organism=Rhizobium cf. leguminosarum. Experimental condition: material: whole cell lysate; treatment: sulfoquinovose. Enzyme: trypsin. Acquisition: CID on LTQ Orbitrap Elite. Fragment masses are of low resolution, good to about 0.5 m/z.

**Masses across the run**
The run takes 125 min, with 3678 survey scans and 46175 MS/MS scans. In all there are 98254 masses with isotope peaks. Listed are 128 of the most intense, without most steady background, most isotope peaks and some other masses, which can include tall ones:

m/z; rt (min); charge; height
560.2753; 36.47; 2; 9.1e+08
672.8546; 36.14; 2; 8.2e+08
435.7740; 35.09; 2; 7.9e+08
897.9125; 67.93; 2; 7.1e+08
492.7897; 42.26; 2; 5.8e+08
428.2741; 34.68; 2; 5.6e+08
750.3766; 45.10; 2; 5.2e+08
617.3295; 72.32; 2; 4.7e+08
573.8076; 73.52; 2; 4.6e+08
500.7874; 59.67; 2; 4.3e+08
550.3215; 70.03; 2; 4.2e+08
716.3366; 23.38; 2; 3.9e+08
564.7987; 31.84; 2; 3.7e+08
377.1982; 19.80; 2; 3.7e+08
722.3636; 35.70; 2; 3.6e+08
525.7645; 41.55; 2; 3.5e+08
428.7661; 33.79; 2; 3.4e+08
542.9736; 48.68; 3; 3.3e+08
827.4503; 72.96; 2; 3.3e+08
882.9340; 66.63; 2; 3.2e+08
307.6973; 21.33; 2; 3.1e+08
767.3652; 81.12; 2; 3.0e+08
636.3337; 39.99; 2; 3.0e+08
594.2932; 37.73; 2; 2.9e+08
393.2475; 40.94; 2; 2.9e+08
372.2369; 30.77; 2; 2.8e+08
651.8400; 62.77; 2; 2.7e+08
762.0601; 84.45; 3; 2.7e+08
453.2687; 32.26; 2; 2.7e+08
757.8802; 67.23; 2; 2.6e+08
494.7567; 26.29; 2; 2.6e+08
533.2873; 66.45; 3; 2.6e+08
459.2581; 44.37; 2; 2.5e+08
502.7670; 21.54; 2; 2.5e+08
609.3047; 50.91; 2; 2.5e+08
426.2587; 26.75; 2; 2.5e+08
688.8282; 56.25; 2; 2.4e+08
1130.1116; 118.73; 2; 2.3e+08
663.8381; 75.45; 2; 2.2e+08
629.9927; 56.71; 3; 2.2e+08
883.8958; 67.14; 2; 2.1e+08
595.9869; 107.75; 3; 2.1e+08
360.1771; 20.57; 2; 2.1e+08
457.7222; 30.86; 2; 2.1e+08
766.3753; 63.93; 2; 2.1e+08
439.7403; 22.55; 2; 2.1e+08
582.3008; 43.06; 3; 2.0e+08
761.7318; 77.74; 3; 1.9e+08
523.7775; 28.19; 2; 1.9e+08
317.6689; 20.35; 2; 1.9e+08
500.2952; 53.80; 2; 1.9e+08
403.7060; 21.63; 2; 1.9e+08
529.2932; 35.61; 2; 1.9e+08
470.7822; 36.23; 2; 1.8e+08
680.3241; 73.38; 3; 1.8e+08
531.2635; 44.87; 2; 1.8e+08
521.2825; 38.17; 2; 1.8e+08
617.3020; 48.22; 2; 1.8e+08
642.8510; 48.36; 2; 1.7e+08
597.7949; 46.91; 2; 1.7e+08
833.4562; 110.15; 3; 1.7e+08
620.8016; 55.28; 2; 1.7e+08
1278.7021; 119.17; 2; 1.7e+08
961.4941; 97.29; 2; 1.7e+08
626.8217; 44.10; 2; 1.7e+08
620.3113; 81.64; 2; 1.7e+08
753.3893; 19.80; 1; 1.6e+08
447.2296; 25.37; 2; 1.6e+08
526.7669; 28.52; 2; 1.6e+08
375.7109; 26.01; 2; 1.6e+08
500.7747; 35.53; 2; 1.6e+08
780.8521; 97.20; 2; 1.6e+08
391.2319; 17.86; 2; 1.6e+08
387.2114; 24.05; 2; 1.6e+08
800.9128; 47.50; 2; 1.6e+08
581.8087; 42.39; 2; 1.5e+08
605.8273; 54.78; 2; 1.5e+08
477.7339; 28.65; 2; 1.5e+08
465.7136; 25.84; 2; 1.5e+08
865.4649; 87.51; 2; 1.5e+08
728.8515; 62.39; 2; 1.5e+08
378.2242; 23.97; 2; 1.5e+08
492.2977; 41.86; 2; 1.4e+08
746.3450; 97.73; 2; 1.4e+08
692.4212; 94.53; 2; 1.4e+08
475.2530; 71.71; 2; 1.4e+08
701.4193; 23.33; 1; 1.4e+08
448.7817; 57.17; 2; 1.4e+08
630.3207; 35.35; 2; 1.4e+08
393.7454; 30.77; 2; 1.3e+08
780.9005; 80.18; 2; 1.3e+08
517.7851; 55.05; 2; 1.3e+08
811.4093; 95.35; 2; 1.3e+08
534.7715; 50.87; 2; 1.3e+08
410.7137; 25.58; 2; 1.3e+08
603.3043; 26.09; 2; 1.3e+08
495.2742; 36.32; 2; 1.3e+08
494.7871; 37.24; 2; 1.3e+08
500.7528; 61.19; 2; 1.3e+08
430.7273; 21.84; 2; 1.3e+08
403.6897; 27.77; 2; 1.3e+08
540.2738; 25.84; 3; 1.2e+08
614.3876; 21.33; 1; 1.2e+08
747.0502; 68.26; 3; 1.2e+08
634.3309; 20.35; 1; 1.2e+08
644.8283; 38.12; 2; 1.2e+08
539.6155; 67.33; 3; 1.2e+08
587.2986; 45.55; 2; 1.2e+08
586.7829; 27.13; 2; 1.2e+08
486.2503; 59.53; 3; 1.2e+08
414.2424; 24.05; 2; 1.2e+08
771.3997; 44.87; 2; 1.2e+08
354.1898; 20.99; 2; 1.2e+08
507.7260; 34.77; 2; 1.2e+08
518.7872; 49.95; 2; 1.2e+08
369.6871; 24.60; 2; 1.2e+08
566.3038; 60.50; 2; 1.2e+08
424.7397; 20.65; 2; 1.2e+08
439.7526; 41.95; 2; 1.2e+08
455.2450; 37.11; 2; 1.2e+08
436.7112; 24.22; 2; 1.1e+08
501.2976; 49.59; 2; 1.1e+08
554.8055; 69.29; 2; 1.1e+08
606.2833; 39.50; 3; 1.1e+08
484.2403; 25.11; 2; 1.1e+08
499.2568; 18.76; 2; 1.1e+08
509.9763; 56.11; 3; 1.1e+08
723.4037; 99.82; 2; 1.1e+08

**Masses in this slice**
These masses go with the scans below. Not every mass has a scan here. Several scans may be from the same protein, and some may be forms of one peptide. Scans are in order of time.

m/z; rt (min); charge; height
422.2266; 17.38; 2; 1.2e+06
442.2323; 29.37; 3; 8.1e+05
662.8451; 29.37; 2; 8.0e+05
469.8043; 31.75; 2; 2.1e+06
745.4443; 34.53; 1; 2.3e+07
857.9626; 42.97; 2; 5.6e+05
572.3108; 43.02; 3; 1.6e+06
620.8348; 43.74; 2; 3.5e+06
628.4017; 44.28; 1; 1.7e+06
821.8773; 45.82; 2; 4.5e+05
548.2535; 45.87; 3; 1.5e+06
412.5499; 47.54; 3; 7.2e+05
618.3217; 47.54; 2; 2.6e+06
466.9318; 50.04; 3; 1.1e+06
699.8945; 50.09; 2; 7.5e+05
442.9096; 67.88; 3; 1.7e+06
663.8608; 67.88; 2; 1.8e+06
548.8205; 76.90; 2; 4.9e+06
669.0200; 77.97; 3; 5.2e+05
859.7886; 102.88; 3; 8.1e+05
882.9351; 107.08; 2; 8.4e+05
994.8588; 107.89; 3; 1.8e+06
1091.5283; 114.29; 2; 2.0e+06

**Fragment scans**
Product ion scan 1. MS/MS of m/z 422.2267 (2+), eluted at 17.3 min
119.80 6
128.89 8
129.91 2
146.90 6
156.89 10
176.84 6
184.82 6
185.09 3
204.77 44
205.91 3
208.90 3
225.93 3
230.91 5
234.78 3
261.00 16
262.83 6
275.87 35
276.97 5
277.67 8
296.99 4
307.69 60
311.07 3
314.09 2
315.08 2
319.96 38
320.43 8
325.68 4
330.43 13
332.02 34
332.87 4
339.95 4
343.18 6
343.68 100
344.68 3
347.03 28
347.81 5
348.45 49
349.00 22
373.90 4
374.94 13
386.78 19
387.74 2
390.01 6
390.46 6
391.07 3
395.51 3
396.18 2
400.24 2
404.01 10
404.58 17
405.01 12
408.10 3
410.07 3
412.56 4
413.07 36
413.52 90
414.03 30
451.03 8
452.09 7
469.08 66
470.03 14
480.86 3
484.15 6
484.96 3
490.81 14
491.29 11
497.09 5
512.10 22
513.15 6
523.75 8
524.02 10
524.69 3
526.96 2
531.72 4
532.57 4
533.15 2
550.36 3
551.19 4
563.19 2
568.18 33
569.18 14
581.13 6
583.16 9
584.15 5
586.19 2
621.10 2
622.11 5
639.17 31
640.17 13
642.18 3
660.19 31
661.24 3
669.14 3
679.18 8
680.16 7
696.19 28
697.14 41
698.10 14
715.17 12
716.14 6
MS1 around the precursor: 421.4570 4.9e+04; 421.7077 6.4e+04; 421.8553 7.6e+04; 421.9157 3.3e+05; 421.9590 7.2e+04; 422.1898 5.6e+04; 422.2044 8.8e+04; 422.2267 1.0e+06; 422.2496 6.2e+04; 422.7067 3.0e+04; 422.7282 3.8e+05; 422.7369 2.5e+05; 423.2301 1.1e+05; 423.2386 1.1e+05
Ion assignments: y1 (146.90), y2 (261.00), y3 (332.02), y4 (469.08), y5 (568.18), y6 (639.17), y6++ (319.96), y7 (696.19), y7++ (348.45), b3 (275.87), b4 (374.94), b5 (512.10), b6 (583.16), b7 (697.14), y1-H2O (128.89), y4-H2O (451.03), a4 (347.03), p-H2O++ (413.07), y4 isotope (470.03), b5 isotope (513.15), y5 isotope (569.18), y6 isotope (640.17), b7 isotope (698.10)
Top hit: FGAVHANK
Reliability: almost certain

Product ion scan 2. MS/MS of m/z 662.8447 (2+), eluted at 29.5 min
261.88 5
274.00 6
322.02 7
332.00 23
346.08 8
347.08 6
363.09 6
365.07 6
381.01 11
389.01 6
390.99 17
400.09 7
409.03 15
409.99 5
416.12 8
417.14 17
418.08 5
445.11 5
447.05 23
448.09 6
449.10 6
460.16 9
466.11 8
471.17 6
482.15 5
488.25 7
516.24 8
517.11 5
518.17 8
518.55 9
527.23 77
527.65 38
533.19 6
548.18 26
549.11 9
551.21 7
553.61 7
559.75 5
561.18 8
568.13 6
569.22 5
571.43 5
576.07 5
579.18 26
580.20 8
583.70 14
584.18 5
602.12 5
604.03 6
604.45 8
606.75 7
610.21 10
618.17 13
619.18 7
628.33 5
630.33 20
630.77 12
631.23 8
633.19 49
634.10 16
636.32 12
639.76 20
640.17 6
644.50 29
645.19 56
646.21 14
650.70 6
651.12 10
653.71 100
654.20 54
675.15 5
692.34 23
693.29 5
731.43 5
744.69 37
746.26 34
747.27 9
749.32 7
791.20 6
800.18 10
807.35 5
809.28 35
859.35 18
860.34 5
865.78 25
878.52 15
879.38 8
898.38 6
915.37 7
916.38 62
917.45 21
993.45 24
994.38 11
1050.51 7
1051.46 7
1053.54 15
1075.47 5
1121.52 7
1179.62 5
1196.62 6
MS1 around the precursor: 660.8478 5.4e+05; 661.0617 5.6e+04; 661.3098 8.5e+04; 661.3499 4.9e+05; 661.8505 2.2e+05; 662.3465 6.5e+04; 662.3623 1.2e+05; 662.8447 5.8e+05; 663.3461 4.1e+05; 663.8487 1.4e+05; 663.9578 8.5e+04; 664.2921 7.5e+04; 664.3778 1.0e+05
Ion assignments: y4 (332.00), y5 (447.05), y6 (576.07), y7 (633.19), y8 (746.26), y9 (859.35), y10 (916.38), y11 (1053.54), y11++ (527.23), y12++ (583.70), b4 (409.03), b5 (466.11), b6 (579.18), b7 (692.34), b8 (749.32), b9 (878.52), b10 (993.45), b11 (1050.51), b12 (1121.52), y10-H2O (898.38), b6-H2O (561.18), a6 (551.21), p-H2O++ (653.71), b4 isotope (409.99), b6 isotope (580.20), y7 isotope (634.10), b7 isotope (693.29), y8 isotope (747.27), b9 isotope (879.38), y10 isotope (917.45), b10 isotope (994.38)
Top hit: GTIHGIIGEN(+0.98)GAGK
Reliability: almost certain

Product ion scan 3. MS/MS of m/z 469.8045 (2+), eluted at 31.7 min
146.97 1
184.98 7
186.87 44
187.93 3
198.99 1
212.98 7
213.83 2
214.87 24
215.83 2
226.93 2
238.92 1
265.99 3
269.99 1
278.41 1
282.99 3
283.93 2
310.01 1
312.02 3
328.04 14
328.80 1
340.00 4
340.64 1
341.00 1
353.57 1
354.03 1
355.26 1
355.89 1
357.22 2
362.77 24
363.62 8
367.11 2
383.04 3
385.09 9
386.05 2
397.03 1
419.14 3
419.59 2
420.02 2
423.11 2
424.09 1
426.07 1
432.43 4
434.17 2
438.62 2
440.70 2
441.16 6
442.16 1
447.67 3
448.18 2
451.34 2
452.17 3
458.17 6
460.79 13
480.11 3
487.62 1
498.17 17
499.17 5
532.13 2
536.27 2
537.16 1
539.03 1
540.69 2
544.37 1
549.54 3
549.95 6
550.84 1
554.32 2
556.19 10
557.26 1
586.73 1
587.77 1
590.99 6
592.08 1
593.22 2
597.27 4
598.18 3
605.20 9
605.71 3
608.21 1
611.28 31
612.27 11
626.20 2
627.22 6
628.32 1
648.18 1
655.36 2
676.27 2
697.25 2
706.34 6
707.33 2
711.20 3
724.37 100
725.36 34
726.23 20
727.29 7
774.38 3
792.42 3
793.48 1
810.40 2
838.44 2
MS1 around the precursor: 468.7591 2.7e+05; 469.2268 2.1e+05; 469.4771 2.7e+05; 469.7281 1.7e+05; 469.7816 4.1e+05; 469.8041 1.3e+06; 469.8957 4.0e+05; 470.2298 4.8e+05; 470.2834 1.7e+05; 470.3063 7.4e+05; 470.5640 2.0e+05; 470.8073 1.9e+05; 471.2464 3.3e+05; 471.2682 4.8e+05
Ion assignments: y3 (385.09), y4 (498.17), y5 (611.28), y6 (724.37), y6++ (362.77), y7++ (419.14), b2 (214.87), b3 (328.04), b4 (441.16), b7 (792.42), y2-H2O (265.99), y4-H2O (480.11), y5-H2O (593.22), y6-H2O (706.34), b7-H2O (774.38), a2 (186.87), p-H2O++ (460.79), y3 isotope (386.05), b4 isotope (442.16), y4 isotope (499.17), y5 isotope (612.27), y6 isotope (725.36), b7 isotope (793.48)
Top hit: TIILITHK
Reliability: almost certain

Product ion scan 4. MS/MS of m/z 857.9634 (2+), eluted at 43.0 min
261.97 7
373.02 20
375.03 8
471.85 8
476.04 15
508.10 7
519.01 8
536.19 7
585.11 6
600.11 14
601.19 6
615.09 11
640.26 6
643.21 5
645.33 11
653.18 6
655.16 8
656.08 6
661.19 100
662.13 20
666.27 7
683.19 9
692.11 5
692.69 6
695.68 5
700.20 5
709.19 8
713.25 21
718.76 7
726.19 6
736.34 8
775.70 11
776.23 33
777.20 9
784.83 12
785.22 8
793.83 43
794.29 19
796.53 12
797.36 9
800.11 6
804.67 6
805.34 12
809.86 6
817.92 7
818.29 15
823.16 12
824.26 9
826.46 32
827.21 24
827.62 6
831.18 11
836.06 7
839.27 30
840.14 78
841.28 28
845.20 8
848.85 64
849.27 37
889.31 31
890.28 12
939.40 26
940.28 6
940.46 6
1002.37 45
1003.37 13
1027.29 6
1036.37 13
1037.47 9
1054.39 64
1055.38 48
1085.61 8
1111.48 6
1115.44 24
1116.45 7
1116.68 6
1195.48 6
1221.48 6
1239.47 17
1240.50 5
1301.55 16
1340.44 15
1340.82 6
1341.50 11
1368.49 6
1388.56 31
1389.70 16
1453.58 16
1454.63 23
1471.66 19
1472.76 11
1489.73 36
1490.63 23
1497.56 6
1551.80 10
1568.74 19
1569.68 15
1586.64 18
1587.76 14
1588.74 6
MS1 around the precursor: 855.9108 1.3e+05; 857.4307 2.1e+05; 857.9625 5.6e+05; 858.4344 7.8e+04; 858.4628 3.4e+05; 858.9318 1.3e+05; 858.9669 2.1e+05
Ion assignments: y2 (261.97), y3 (375.03), y4 (476.04), y6 (661.19), y7 (776.23), y8 (889.31), y9 (1002.37), y10 (1115.44), y12 (1301.55), y13 (1388.56), y14 (1489.73), y15 (1586.64), y15++ (793.83), b6 (600.11), b7 (713.25), b8 (826.46), b9 (939.40), b10 (1054.39), b11 (1111.48), b12 (1239.47), b13 (1340.44), b14 (1453.58), b15 (1568.74), y6-H2O (643.21), y14-H2O (1471.66), b10-H2O (1036.37), b12-H2O (1221.48), b15++ or y15-H2O++ (784.83), p-H2O++ (848.85), b6 isotope (601.19), y6 isotope (662.13), y7 isotope (777.20), y8 isotope (890.28), b9 isotope (940.28), y9 isotope (1003.37), b10-H2O isotope (1037.47), b10 isotope (1055.38), y10 isotope (1116.45), b12 isotope (1240.50), y13 isotope (1389.70), y14-H2O isotope (1472.76), y14 isotope (1490.63), y15 isotope (1587.76)
Top hit: KPTSGEILLDGQTIDK
Reliability: almost certain

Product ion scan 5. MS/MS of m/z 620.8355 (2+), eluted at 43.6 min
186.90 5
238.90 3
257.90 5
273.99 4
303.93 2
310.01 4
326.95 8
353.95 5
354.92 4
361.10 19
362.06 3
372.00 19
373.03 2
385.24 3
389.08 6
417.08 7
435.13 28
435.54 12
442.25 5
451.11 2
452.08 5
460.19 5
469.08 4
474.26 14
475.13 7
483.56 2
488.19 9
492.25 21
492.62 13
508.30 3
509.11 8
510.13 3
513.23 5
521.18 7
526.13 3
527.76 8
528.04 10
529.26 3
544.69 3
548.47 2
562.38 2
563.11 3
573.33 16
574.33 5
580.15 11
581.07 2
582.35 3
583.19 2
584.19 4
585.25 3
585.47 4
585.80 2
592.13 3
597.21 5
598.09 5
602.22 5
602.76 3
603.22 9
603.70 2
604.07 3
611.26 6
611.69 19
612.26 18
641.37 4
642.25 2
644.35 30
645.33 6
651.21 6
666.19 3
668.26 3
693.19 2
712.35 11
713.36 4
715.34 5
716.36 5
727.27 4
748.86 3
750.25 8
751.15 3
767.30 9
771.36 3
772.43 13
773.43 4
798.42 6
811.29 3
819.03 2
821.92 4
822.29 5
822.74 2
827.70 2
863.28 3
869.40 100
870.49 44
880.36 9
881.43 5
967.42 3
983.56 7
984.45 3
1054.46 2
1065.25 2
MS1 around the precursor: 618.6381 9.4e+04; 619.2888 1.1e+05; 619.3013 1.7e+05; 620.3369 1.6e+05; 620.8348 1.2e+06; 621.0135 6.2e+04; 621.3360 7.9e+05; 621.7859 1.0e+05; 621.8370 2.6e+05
Ion assignments: y3 (361.10), y4 (474.26), y5 (573.33), y6 (644.35), y7 (715.34), y8 (772.43), y9 (869.40), y9++ (435.13), y10 (983.56), y10++ (492.25), y11 (1054.46), y11++ (528.04), b4 (372.00), b5 (469.08), b6 (526.13), b7 (597.21), b8 (668.26), b9 (767.30), b10 (880.36), b11 (967.42), b5-H2O (451.11), b5-NH3 (452.08), b6-NH3 (509.11), b7-NH3 (580.15), b8-NH3 (651.21), b9-NH3 (750.25), p-H2O++ (611.69), y3 isotope (362.06), b4 isotope (373.03), b6-NH3 isotope (510.13), y5 isotope (574.33), b7-NH3 isotope (581.07), y6 isotope (645.33), b9-NH3 isotope (751.15), y8 isotope (773.43), y9 isotope (870.49), b10 isotope (881.43), y10 isotope (984.45)
Top hit: GEANPGAAVLSVR
Reliability: almost certain

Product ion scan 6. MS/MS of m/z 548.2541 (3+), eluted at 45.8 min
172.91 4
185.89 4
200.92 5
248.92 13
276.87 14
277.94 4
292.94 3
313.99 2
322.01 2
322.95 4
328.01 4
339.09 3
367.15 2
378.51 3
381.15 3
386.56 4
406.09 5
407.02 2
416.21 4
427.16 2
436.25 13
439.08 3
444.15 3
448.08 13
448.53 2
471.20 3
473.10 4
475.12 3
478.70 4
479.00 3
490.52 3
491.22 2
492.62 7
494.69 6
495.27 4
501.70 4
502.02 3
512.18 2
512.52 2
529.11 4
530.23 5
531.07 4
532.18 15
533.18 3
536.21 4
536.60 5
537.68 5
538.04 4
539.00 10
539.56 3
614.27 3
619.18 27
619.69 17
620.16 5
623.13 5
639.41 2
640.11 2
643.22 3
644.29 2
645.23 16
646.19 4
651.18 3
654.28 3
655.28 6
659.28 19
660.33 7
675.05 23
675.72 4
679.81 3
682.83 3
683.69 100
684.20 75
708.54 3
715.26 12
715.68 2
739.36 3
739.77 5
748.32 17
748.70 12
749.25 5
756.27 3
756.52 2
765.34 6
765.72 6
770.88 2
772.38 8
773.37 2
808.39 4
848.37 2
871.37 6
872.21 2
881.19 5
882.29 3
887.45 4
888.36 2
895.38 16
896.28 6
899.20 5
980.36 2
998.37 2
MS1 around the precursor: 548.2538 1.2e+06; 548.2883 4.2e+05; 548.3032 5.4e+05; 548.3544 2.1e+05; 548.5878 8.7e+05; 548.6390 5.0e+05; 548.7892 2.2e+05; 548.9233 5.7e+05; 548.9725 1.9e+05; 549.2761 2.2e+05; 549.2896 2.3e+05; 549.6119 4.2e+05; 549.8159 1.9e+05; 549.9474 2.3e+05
Ion assignments: y3 (475.12), y4 (532.18), y5 (645.23), y10++ (619.18), y11++ (683.69), y12++ (748.32), b2 (276.87), b3 (406.09), b7 (899.20), b8 (998.37), y6+++ or a2 (248.92), y11-H2O++ or y11-NH3++ (675.05), y4 isotope (533.18), y5 isotope (646.19)
Top hit: FEEYENSVLGYHR
Reliability: almost certain

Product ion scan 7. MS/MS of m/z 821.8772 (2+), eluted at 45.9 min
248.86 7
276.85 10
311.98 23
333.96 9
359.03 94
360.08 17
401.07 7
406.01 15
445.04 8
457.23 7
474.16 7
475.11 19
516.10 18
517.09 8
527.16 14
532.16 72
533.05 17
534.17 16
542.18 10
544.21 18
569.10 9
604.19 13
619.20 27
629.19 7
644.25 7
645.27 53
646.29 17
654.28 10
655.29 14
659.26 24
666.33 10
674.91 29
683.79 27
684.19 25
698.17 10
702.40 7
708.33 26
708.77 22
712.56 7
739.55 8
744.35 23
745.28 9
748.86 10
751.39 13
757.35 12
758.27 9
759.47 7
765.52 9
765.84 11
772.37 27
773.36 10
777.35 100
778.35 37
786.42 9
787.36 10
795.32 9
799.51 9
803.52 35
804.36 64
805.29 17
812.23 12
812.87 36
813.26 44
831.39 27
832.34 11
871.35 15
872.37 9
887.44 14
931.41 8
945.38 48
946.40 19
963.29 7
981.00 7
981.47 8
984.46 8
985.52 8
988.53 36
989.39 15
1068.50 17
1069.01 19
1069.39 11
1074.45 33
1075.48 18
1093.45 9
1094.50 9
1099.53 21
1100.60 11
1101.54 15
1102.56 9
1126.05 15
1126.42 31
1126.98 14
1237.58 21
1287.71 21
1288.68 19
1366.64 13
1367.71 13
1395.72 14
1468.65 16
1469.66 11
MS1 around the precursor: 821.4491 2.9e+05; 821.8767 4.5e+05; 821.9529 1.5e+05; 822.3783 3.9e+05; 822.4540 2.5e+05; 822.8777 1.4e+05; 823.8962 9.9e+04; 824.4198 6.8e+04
Same neutral mass as scan 6, in a different charge state and at about the same time. The peaks in common include that scan's b3, y3, y4, y5, y10++ and y11++.
Ion assignments: y2 (311.98), y3 (475.11), y4 (532.16), y5 (645.27), y6 (744.35), y7 (831.39), y8 (945.38), y9 (1074.45), y10 (1237.58), y10++ (619.20), y11 (1366.64), y11++ (683.79), b3 (406.01), b4 (569.10), b5 (698.17), b6 (812.23), b12 (1468.65), y3-H2O (457.23), b9-H2O (1093.45), p-H2O++ (813.26), y4 isotope (533.05), y5 isotope (646.29), y6 isotope (745.28), y7 isotope (832.34), y8 isotope (946.40), y9 isotope (1075.48), y11 isotope (1367.71), b12 isotope (1469.66)
Top hit: FEEYENSVLGYHR
Reliability: almost certain

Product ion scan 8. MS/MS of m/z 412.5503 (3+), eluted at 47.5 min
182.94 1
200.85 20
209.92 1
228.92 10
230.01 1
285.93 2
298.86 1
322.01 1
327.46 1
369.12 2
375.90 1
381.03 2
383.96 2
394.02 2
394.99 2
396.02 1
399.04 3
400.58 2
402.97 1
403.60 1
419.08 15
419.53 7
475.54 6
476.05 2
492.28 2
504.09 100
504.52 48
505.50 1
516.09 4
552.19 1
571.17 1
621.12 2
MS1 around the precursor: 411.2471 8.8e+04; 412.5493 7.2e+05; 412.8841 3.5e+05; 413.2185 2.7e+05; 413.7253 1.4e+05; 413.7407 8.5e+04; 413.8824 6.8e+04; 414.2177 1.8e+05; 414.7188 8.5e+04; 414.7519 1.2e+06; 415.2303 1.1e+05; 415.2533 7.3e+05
Ion assignments: y3 (419.08), y4 (516.09), y7++ (419.53), y8++ (475.54), y9++ (504.09), b2 (228.92), b3 (285.93), b4 (399.04), a2 or y3-H2O++ (200.85)
Top hit: DLGLAHIPEDR
Reliability: almost certain

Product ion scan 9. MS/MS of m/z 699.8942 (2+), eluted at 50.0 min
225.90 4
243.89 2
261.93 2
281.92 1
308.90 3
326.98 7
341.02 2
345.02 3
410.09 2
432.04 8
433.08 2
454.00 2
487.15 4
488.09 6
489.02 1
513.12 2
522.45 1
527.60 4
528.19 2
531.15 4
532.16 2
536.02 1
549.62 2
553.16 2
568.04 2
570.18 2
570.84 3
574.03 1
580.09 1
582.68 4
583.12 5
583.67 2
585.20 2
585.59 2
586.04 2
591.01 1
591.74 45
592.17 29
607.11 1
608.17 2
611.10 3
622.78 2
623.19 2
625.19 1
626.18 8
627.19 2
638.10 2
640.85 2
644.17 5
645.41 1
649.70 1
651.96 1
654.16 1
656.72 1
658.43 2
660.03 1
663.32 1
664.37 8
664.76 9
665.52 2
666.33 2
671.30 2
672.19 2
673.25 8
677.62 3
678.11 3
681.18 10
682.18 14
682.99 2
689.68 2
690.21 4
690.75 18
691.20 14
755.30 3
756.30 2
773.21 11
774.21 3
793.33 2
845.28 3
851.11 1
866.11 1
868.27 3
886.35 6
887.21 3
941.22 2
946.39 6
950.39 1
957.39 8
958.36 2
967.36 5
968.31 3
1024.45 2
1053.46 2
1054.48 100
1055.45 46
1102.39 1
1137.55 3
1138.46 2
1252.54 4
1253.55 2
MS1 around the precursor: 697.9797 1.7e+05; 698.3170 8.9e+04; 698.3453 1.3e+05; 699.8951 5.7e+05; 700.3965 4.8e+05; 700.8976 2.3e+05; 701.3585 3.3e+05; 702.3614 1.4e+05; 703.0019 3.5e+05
Ion assignments: y2 (261.93), y4 (432.04), y5 (531.15), y6 (644.17), y7 (773.21), y8 (886.35), y9 (957.39), y10 (1054.48), y10++ (527.60), y11++ (591.74), b3 (345.02), b6 (626.18), b9 (967.36), b10 (1024.45), b11 (1137.55), b12 (1252.54), b3-H2O (326.98), p-H2O++ (690.75), y4 isotope (433.08), y5 isotope (532.16), y7 isotope (774.21), y8 isotope (887.21), y9 isotope (958.36), b9 isotope (968.31), y10 isotope (1055.45), b11 isotope (1138.46), b12 isotope (1253.55)
Top hit: TDKPAIELVGIDK
Reliability: almost certain

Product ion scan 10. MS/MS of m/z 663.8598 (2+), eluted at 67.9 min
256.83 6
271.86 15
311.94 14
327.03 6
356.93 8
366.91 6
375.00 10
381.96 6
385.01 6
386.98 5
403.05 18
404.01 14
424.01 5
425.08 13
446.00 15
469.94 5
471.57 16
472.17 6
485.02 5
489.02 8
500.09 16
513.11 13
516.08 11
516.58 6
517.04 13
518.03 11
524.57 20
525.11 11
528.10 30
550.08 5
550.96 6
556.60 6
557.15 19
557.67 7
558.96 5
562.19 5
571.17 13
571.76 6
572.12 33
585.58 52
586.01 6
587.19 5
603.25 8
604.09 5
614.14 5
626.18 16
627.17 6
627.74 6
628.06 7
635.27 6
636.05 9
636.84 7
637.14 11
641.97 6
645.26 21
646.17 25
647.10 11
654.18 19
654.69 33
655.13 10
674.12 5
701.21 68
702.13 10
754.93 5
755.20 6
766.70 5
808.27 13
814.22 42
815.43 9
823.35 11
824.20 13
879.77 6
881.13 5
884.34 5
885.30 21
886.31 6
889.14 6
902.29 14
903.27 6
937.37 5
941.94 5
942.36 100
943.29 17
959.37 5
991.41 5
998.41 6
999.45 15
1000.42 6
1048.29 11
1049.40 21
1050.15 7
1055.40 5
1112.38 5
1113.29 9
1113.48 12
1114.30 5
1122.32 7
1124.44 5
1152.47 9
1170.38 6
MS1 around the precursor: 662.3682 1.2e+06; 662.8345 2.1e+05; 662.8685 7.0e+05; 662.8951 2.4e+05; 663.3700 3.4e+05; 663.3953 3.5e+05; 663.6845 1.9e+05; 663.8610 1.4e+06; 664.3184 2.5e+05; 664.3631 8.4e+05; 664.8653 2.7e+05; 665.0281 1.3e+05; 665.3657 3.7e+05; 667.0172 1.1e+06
Ion assignments: y2 (311.94), y3 (425.08), y4 (572.12), y5 (701.21), y6 (814.22), y7 (885.30), y8 (942.36), y8++ (471.57), y9 (1055.40), y9++ (528.10), y10 (1170.38), y10++ (585.58), b3 (271.86), b4 (385.01), b6 (513.11), b7 (626.18), b8 (755.20), b9 (902.29), b11 (1152.47), b5-H2O (424.01), b9-H2O (884.34), a11 (1124.44), p-H2O++ (654.69), b7 isotope (627.17), y5 isotope (702.13), y7 isotope (886.31), b9 isotope (903.27), y8 isotope (943.29)
Top hit: GVDIGAIEFIHR
Reliability: almost certain

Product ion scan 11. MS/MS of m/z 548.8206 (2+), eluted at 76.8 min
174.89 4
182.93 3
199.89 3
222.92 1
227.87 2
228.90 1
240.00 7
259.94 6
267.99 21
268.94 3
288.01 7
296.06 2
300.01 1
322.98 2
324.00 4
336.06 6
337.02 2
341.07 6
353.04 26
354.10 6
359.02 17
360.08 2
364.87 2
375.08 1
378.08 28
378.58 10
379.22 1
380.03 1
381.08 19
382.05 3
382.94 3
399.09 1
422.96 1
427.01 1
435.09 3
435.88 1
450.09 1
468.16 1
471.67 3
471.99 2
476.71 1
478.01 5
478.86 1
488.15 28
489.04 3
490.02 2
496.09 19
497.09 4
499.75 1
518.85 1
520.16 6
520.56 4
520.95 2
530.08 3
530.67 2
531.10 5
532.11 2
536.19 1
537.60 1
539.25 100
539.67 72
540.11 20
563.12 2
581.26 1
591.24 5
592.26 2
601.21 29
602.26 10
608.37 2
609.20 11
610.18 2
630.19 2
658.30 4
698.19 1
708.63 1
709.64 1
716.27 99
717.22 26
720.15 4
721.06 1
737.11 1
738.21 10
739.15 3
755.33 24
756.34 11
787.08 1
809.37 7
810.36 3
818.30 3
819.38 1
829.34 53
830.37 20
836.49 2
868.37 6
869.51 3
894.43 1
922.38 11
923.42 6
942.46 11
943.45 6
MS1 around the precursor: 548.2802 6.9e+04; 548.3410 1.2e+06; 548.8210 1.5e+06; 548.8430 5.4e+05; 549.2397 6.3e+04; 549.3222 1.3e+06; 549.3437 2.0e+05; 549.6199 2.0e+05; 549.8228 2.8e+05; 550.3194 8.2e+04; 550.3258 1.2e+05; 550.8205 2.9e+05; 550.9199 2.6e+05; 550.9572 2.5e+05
Ion assignments: y1 (174.89), y2 (288.01), y3 (359.02), y4 (488.15), y5 (601.21), y6 (716.27), y7 (829.34), y8 (942.46), y8++ (471.67), y9++ (520.16), b3 (267.99), b4 (381.08), b5 (496.09), b6 (609.20), b7 (738.21), b8 (809.37), b9 (922.38), y3-H2O (341.07), b6-H2O (591.24), b7-H2O (720.15), a3 (240.00), a4 (353.04), p-H2O++ (539.67), y3 isotope (360.08), b4 isotope (382.05), y4 isotope (489.04), b5 isotope (497.09), b6-H2O isotope (592.26), y5 isotope (602.26), b6 isotope (610.18), y6 isotope (717.22), b7-H2O isotope (721.06), b7 isotope (739.15), b8 isotope (810.36), y7 isotope (830.37), b9 isotope (923.42), y8 isotope (943.45)
Top hit: GPLLDLEAIR
Reliability: almost certain

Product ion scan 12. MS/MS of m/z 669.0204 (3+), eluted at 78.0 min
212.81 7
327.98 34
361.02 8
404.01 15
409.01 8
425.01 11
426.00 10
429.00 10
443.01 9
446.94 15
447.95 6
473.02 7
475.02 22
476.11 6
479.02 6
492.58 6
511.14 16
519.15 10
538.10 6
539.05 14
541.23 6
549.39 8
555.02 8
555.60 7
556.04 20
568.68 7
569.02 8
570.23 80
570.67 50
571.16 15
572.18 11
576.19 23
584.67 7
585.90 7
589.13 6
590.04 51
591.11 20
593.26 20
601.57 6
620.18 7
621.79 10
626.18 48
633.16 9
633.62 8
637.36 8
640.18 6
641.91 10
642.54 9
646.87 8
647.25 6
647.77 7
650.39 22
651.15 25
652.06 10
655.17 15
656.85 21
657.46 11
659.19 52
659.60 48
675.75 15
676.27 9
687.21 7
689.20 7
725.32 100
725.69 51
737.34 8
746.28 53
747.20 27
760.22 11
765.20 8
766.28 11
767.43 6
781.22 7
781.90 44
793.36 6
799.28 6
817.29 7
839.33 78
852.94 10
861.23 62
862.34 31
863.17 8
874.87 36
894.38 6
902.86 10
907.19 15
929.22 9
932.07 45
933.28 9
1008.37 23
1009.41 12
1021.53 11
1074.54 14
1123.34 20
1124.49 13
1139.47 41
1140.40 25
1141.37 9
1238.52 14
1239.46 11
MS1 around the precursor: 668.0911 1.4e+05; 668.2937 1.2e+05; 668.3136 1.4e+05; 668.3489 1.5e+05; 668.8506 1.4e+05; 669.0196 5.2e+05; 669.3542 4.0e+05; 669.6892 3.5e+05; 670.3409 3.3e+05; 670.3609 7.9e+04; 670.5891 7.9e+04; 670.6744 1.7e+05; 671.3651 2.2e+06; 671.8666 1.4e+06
Ion assignments: y5 (593.26), y9 (1021.53), y10++ (569.02), y11++ (626.18), y12++ (675.75), y13++ (725.32), y14++ (781.90), y15++ (839.33), y16++ (874.87), y17++ (932.07), y17+++ (621.79), b4 (327.98), b5 (443.01), b7 (655.17), b11++ (541.23), b7-H2O (637.36), b8-NH3 (737.34), b15-H2O++ (746.28), b18-H2O++ (907.19)
Top hit: AANADIVVDDPFLAPIHAR
Reliability: almost certain

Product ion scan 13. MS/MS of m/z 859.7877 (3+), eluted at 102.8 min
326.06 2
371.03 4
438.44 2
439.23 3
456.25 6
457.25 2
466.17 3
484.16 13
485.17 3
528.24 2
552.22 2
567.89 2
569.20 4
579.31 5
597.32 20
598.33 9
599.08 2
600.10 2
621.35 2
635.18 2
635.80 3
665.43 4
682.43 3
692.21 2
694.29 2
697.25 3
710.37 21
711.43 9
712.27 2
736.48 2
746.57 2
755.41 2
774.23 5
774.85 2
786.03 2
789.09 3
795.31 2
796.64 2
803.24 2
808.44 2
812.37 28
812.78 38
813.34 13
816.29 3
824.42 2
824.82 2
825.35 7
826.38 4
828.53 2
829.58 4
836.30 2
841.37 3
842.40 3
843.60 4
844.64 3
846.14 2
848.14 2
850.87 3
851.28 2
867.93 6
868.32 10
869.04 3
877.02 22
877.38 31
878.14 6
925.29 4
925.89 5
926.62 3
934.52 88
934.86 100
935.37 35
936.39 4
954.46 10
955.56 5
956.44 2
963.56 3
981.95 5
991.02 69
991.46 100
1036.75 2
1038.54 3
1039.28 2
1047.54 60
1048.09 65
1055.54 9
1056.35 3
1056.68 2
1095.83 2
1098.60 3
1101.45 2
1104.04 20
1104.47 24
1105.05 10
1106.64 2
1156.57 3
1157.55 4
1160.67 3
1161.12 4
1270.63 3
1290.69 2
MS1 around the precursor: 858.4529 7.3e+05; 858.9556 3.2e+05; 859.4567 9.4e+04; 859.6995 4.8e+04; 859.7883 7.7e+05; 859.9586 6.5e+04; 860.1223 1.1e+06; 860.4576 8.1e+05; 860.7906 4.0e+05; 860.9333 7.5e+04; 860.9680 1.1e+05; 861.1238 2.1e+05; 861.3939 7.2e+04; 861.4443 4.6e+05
Ion assignments: y9 (1055.54), y10 (1156.57), y15++ (812.78), y16++ (877.38), y17++ (934.86), y18++ (991.46), y19++ (1047.54), y20++ (1104.47), y21++ (1160.67), b5 (484.16), b6 (597.32), b7 (710.37), b8 (825.35), b9 (954.46), b5-H2O (466.17), y16-NH3++ or y16-H2O++ (868.32), b5 isotope (485.17), b6 isotope (598.33), b8 isotope (826.38), b9 isotope (955.56), y9 isotope (1056.35)
Top hit: GAEILILDEPTGVLTPAEADHLFR
Reliability: highly likely

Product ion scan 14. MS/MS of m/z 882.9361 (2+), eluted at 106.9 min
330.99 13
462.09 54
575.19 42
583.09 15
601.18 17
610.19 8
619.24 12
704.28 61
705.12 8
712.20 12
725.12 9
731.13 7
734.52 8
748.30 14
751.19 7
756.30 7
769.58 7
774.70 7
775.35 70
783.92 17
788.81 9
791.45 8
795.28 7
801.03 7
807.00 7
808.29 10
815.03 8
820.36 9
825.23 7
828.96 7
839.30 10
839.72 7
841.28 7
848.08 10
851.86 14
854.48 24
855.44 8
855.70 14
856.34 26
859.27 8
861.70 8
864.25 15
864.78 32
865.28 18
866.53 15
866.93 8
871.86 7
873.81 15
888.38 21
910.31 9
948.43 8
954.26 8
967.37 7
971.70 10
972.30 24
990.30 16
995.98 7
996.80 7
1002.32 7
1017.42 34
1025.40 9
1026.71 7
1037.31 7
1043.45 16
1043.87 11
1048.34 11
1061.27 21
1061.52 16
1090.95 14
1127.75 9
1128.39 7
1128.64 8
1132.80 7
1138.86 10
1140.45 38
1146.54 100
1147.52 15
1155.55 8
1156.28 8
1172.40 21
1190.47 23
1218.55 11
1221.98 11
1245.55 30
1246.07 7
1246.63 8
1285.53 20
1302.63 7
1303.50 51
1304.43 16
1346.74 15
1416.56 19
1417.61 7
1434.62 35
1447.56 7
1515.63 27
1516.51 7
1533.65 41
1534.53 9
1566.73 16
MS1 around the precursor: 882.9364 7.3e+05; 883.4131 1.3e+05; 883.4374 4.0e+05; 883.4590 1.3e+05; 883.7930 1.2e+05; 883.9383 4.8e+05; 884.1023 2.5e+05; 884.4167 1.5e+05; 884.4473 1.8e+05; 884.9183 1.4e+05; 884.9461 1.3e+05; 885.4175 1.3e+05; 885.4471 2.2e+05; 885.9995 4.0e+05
Ion assignments: y3 (330.99), y4 (462.09), y5 (575.19), y6 (704.28), y7 (775.35), y8 (888.38), y9 (1017.42), y10 (1146.54), y11 (1245.55), y12 (1346.74), y13 (1447.56), y14++ (788.81), b6 (619.24), b7 (748.30), b9 (990.30), b10 (1061.27), b11 (1190.47), b12 (1303.50), b13 (1434.62), b14 (1533.65), y10-H2O (1128.39), b6-H2O (601.18), b8-H2O (859.27), b9-H2O (972.30), b10-H2O (1043.45), b11-H2O (1172.40), b12-H2O (1285.53), b13-H2O (1416.56), b14-H2O (1515.63), p-H2O++ (873.81), y6 isotope (705.12), y10 isotope (1147.52), b12 isotope (1304.43), b13-H2O isotope (1417.61), b14-H2O isotope (1516.51), b14 isotope (1534.53)
Top hit: TSETTVEELAELMVGR
Reliability: almost certain

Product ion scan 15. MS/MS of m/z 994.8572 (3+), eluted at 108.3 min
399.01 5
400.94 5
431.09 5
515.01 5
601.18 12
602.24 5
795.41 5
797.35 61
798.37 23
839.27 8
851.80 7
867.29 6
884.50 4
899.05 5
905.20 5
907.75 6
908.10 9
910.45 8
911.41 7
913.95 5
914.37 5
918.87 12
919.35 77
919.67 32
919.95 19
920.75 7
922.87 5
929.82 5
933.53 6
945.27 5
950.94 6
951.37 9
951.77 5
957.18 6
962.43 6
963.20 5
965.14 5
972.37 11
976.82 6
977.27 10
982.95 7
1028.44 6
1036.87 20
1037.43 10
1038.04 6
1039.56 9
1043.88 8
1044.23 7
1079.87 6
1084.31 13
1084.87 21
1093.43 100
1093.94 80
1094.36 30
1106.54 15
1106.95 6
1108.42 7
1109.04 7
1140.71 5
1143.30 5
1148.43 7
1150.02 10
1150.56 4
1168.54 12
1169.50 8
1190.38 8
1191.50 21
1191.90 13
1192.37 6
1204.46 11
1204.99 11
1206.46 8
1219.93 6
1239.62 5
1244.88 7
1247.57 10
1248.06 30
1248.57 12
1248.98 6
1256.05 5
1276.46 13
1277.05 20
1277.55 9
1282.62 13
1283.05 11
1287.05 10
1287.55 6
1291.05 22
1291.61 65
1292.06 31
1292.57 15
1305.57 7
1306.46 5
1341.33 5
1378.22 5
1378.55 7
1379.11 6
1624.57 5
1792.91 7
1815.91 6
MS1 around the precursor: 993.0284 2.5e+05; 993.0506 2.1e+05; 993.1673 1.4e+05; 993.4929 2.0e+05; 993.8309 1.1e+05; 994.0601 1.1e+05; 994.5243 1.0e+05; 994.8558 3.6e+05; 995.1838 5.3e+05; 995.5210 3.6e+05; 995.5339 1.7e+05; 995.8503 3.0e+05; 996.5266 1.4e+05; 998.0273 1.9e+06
Ion assignments: y3 (431.09), y5 (601.18), y7 (797.35), y8 (910.45), y9 (1039.56), y10 (1168.54), y16 (1792.91), b8 (962.43), b11 (1305.57), b16++ (908.10), b17++ (972.37), b18++ (1036.87), b19++ (1093.43), b21++ (1191.50), b23++ (1277.05), y10-H2O (1150.56), b11-H2O (1287.55), y5 isotope (602.24), y7 isotope (798.37), y10 isotope (1169.50), b11 isotope (1306.46)
Top hit: RLETEYGLEVDPDALIEELPVGLQQR
Reliability: highly likely

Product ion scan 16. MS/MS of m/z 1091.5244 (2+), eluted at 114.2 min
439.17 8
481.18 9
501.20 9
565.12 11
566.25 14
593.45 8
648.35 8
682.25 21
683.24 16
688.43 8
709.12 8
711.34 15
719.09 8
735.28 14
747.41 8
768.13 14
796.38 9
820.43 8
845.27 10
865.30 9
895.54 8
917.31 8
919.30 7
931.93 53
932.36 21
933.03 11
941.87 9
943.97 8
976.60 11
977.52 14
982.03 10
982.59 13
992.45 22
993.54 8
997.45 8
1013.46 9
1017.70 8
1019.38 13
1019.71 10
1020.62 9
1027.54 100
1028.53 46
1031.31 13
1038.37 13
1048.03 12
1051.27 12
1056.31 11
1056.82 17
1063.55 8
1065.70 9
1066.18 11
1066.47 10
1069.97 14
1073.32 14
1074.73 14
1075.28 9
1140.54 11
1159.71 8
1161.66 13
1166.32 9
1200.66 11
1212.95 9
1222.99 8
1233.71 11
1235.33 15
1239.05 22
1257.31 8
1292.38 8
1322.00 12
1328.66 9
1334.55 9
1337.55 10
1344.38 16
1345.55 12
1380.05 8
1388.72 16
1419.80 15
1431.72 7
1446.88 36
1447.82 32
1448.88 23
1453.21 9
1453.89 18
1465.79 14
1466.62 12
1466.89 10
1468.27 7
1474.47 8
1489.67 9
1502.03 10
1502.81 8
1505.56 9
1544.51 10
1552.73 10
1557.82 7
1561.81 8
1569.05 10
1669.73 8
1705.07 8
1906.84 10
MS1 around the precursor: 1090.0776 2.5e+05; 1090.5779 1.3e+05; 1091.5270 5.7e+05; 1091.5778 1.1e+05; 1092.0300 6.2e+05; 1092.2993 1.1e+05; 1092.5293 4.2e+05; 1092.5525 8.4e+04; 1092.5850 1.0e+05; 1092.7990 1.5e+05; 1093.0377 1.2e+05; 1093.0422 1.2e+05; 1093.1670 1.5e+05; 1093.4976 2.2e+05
Ion assignments: none
Top hit: unidentified

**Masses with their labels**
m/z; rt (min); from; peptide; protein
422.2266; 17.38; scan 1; FGAVHANK; ATP-binding cassette domain-containing protein (A0A179BS92)
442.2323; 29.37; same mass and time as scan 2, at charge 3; GTIHGIIGEN(+0.98)GAGK; ATP-binding cassette domain-containing protein (A0A179BS92)
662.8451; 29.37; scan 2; GTIHGIIGEN(+0.98)GAGK; ATP-binding cassette domain-containing protein (A0A179BS92)
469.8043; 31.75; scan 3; TIILITHK; ATP-binding cassette domain-containing protein (A0A179BS92)
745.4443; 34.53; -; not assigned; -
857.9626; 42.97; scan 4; KPTSGEILLDGQTIDK; ATP-binding cassette domain-containing protein (A0A179BS92)
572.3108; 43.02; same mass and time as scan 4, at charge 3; KPTSGEILLDGQTIDK; ATP-binding cassette domain-containing protein (A0A179BS92)
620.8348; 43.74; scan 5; GEANPGAAVLSVR; ATP-binding cassette domain-containing protein (A0A179BS92)
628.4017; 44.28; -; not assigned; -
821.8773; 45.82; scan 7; FEEYENSVLGYHR; ATP-binding cassette domain-containing protein (A0A179BS92)
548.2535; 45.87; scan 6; FEEYENSVLGYHR; ATP-binding cassette domain-containing protein (A0A179BS92)
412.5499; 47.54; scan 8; DLGLAHIPEDR; ATP-binding cassette domain-containing protein (A0A179BS92)
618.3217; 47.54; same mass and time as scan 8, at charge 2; DLGLAHIPEDR; ATP-binding cassette domain-containing protein (A0A179BS92)
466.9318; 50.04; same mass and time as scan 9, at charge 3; TDKPAIELVGIDK; ATP-binding cassette domain-containing protein (A0A179BS92)
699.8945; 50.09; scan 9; TDKPAIELVGIDK; ATP-binding cassette domain-containing protein (A0A179BS92)
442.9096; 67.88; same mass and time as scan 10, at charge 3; GVDIGAIEFIHR; ATP-binding cassette domain-containing protein (A0A179BS92)
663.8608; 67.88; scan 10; GVDIGAIEFIHR; ATP-binding cassette domain-containing protein (A0A179BS92)
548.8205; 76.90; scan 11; GPLLDLEAIR; ATP-binding cassette domain-containing protein (A0A179BS92)
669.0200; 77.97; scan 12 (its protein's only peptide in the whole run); AANADIVVDDPFLAPIHAR; FHA domain-containing protein (A0A179BWG0) (rests on one peptide)
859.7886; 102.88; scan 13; GAEILILDEPTGVLTPAEADHLFR; ATP-binding cassette domain-containing protein (A0A179BS92)
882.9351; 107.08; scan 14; TSETTVEELAELMVGR; ATP-binding cassette domain-containing protein (A0A179BS92)
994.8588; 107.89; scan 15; RLETEYGLEVDPDALIEELPVGLQQR; ATP-binding cassette domain-containing protein (A0A179BS92)
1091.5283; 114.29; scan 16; not assigned; -

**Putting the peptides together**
- Scans 1, 2, 3, 4, 5, 6, 7, 8, 9, 10, 11, 13, 14 and 15: 13 peptides of ATP-binding cassette domain-containing protein (A4U53_21120, A0A179BS92, Rhizobium leguminosarum). These scans cover residues 2-14, 16-23, 32-45, 125-150, 160-183, 194-201, 226-241, 250-262, 310-325, 333-343, 352-364, 371-380 and 433-444 of its 503 residues.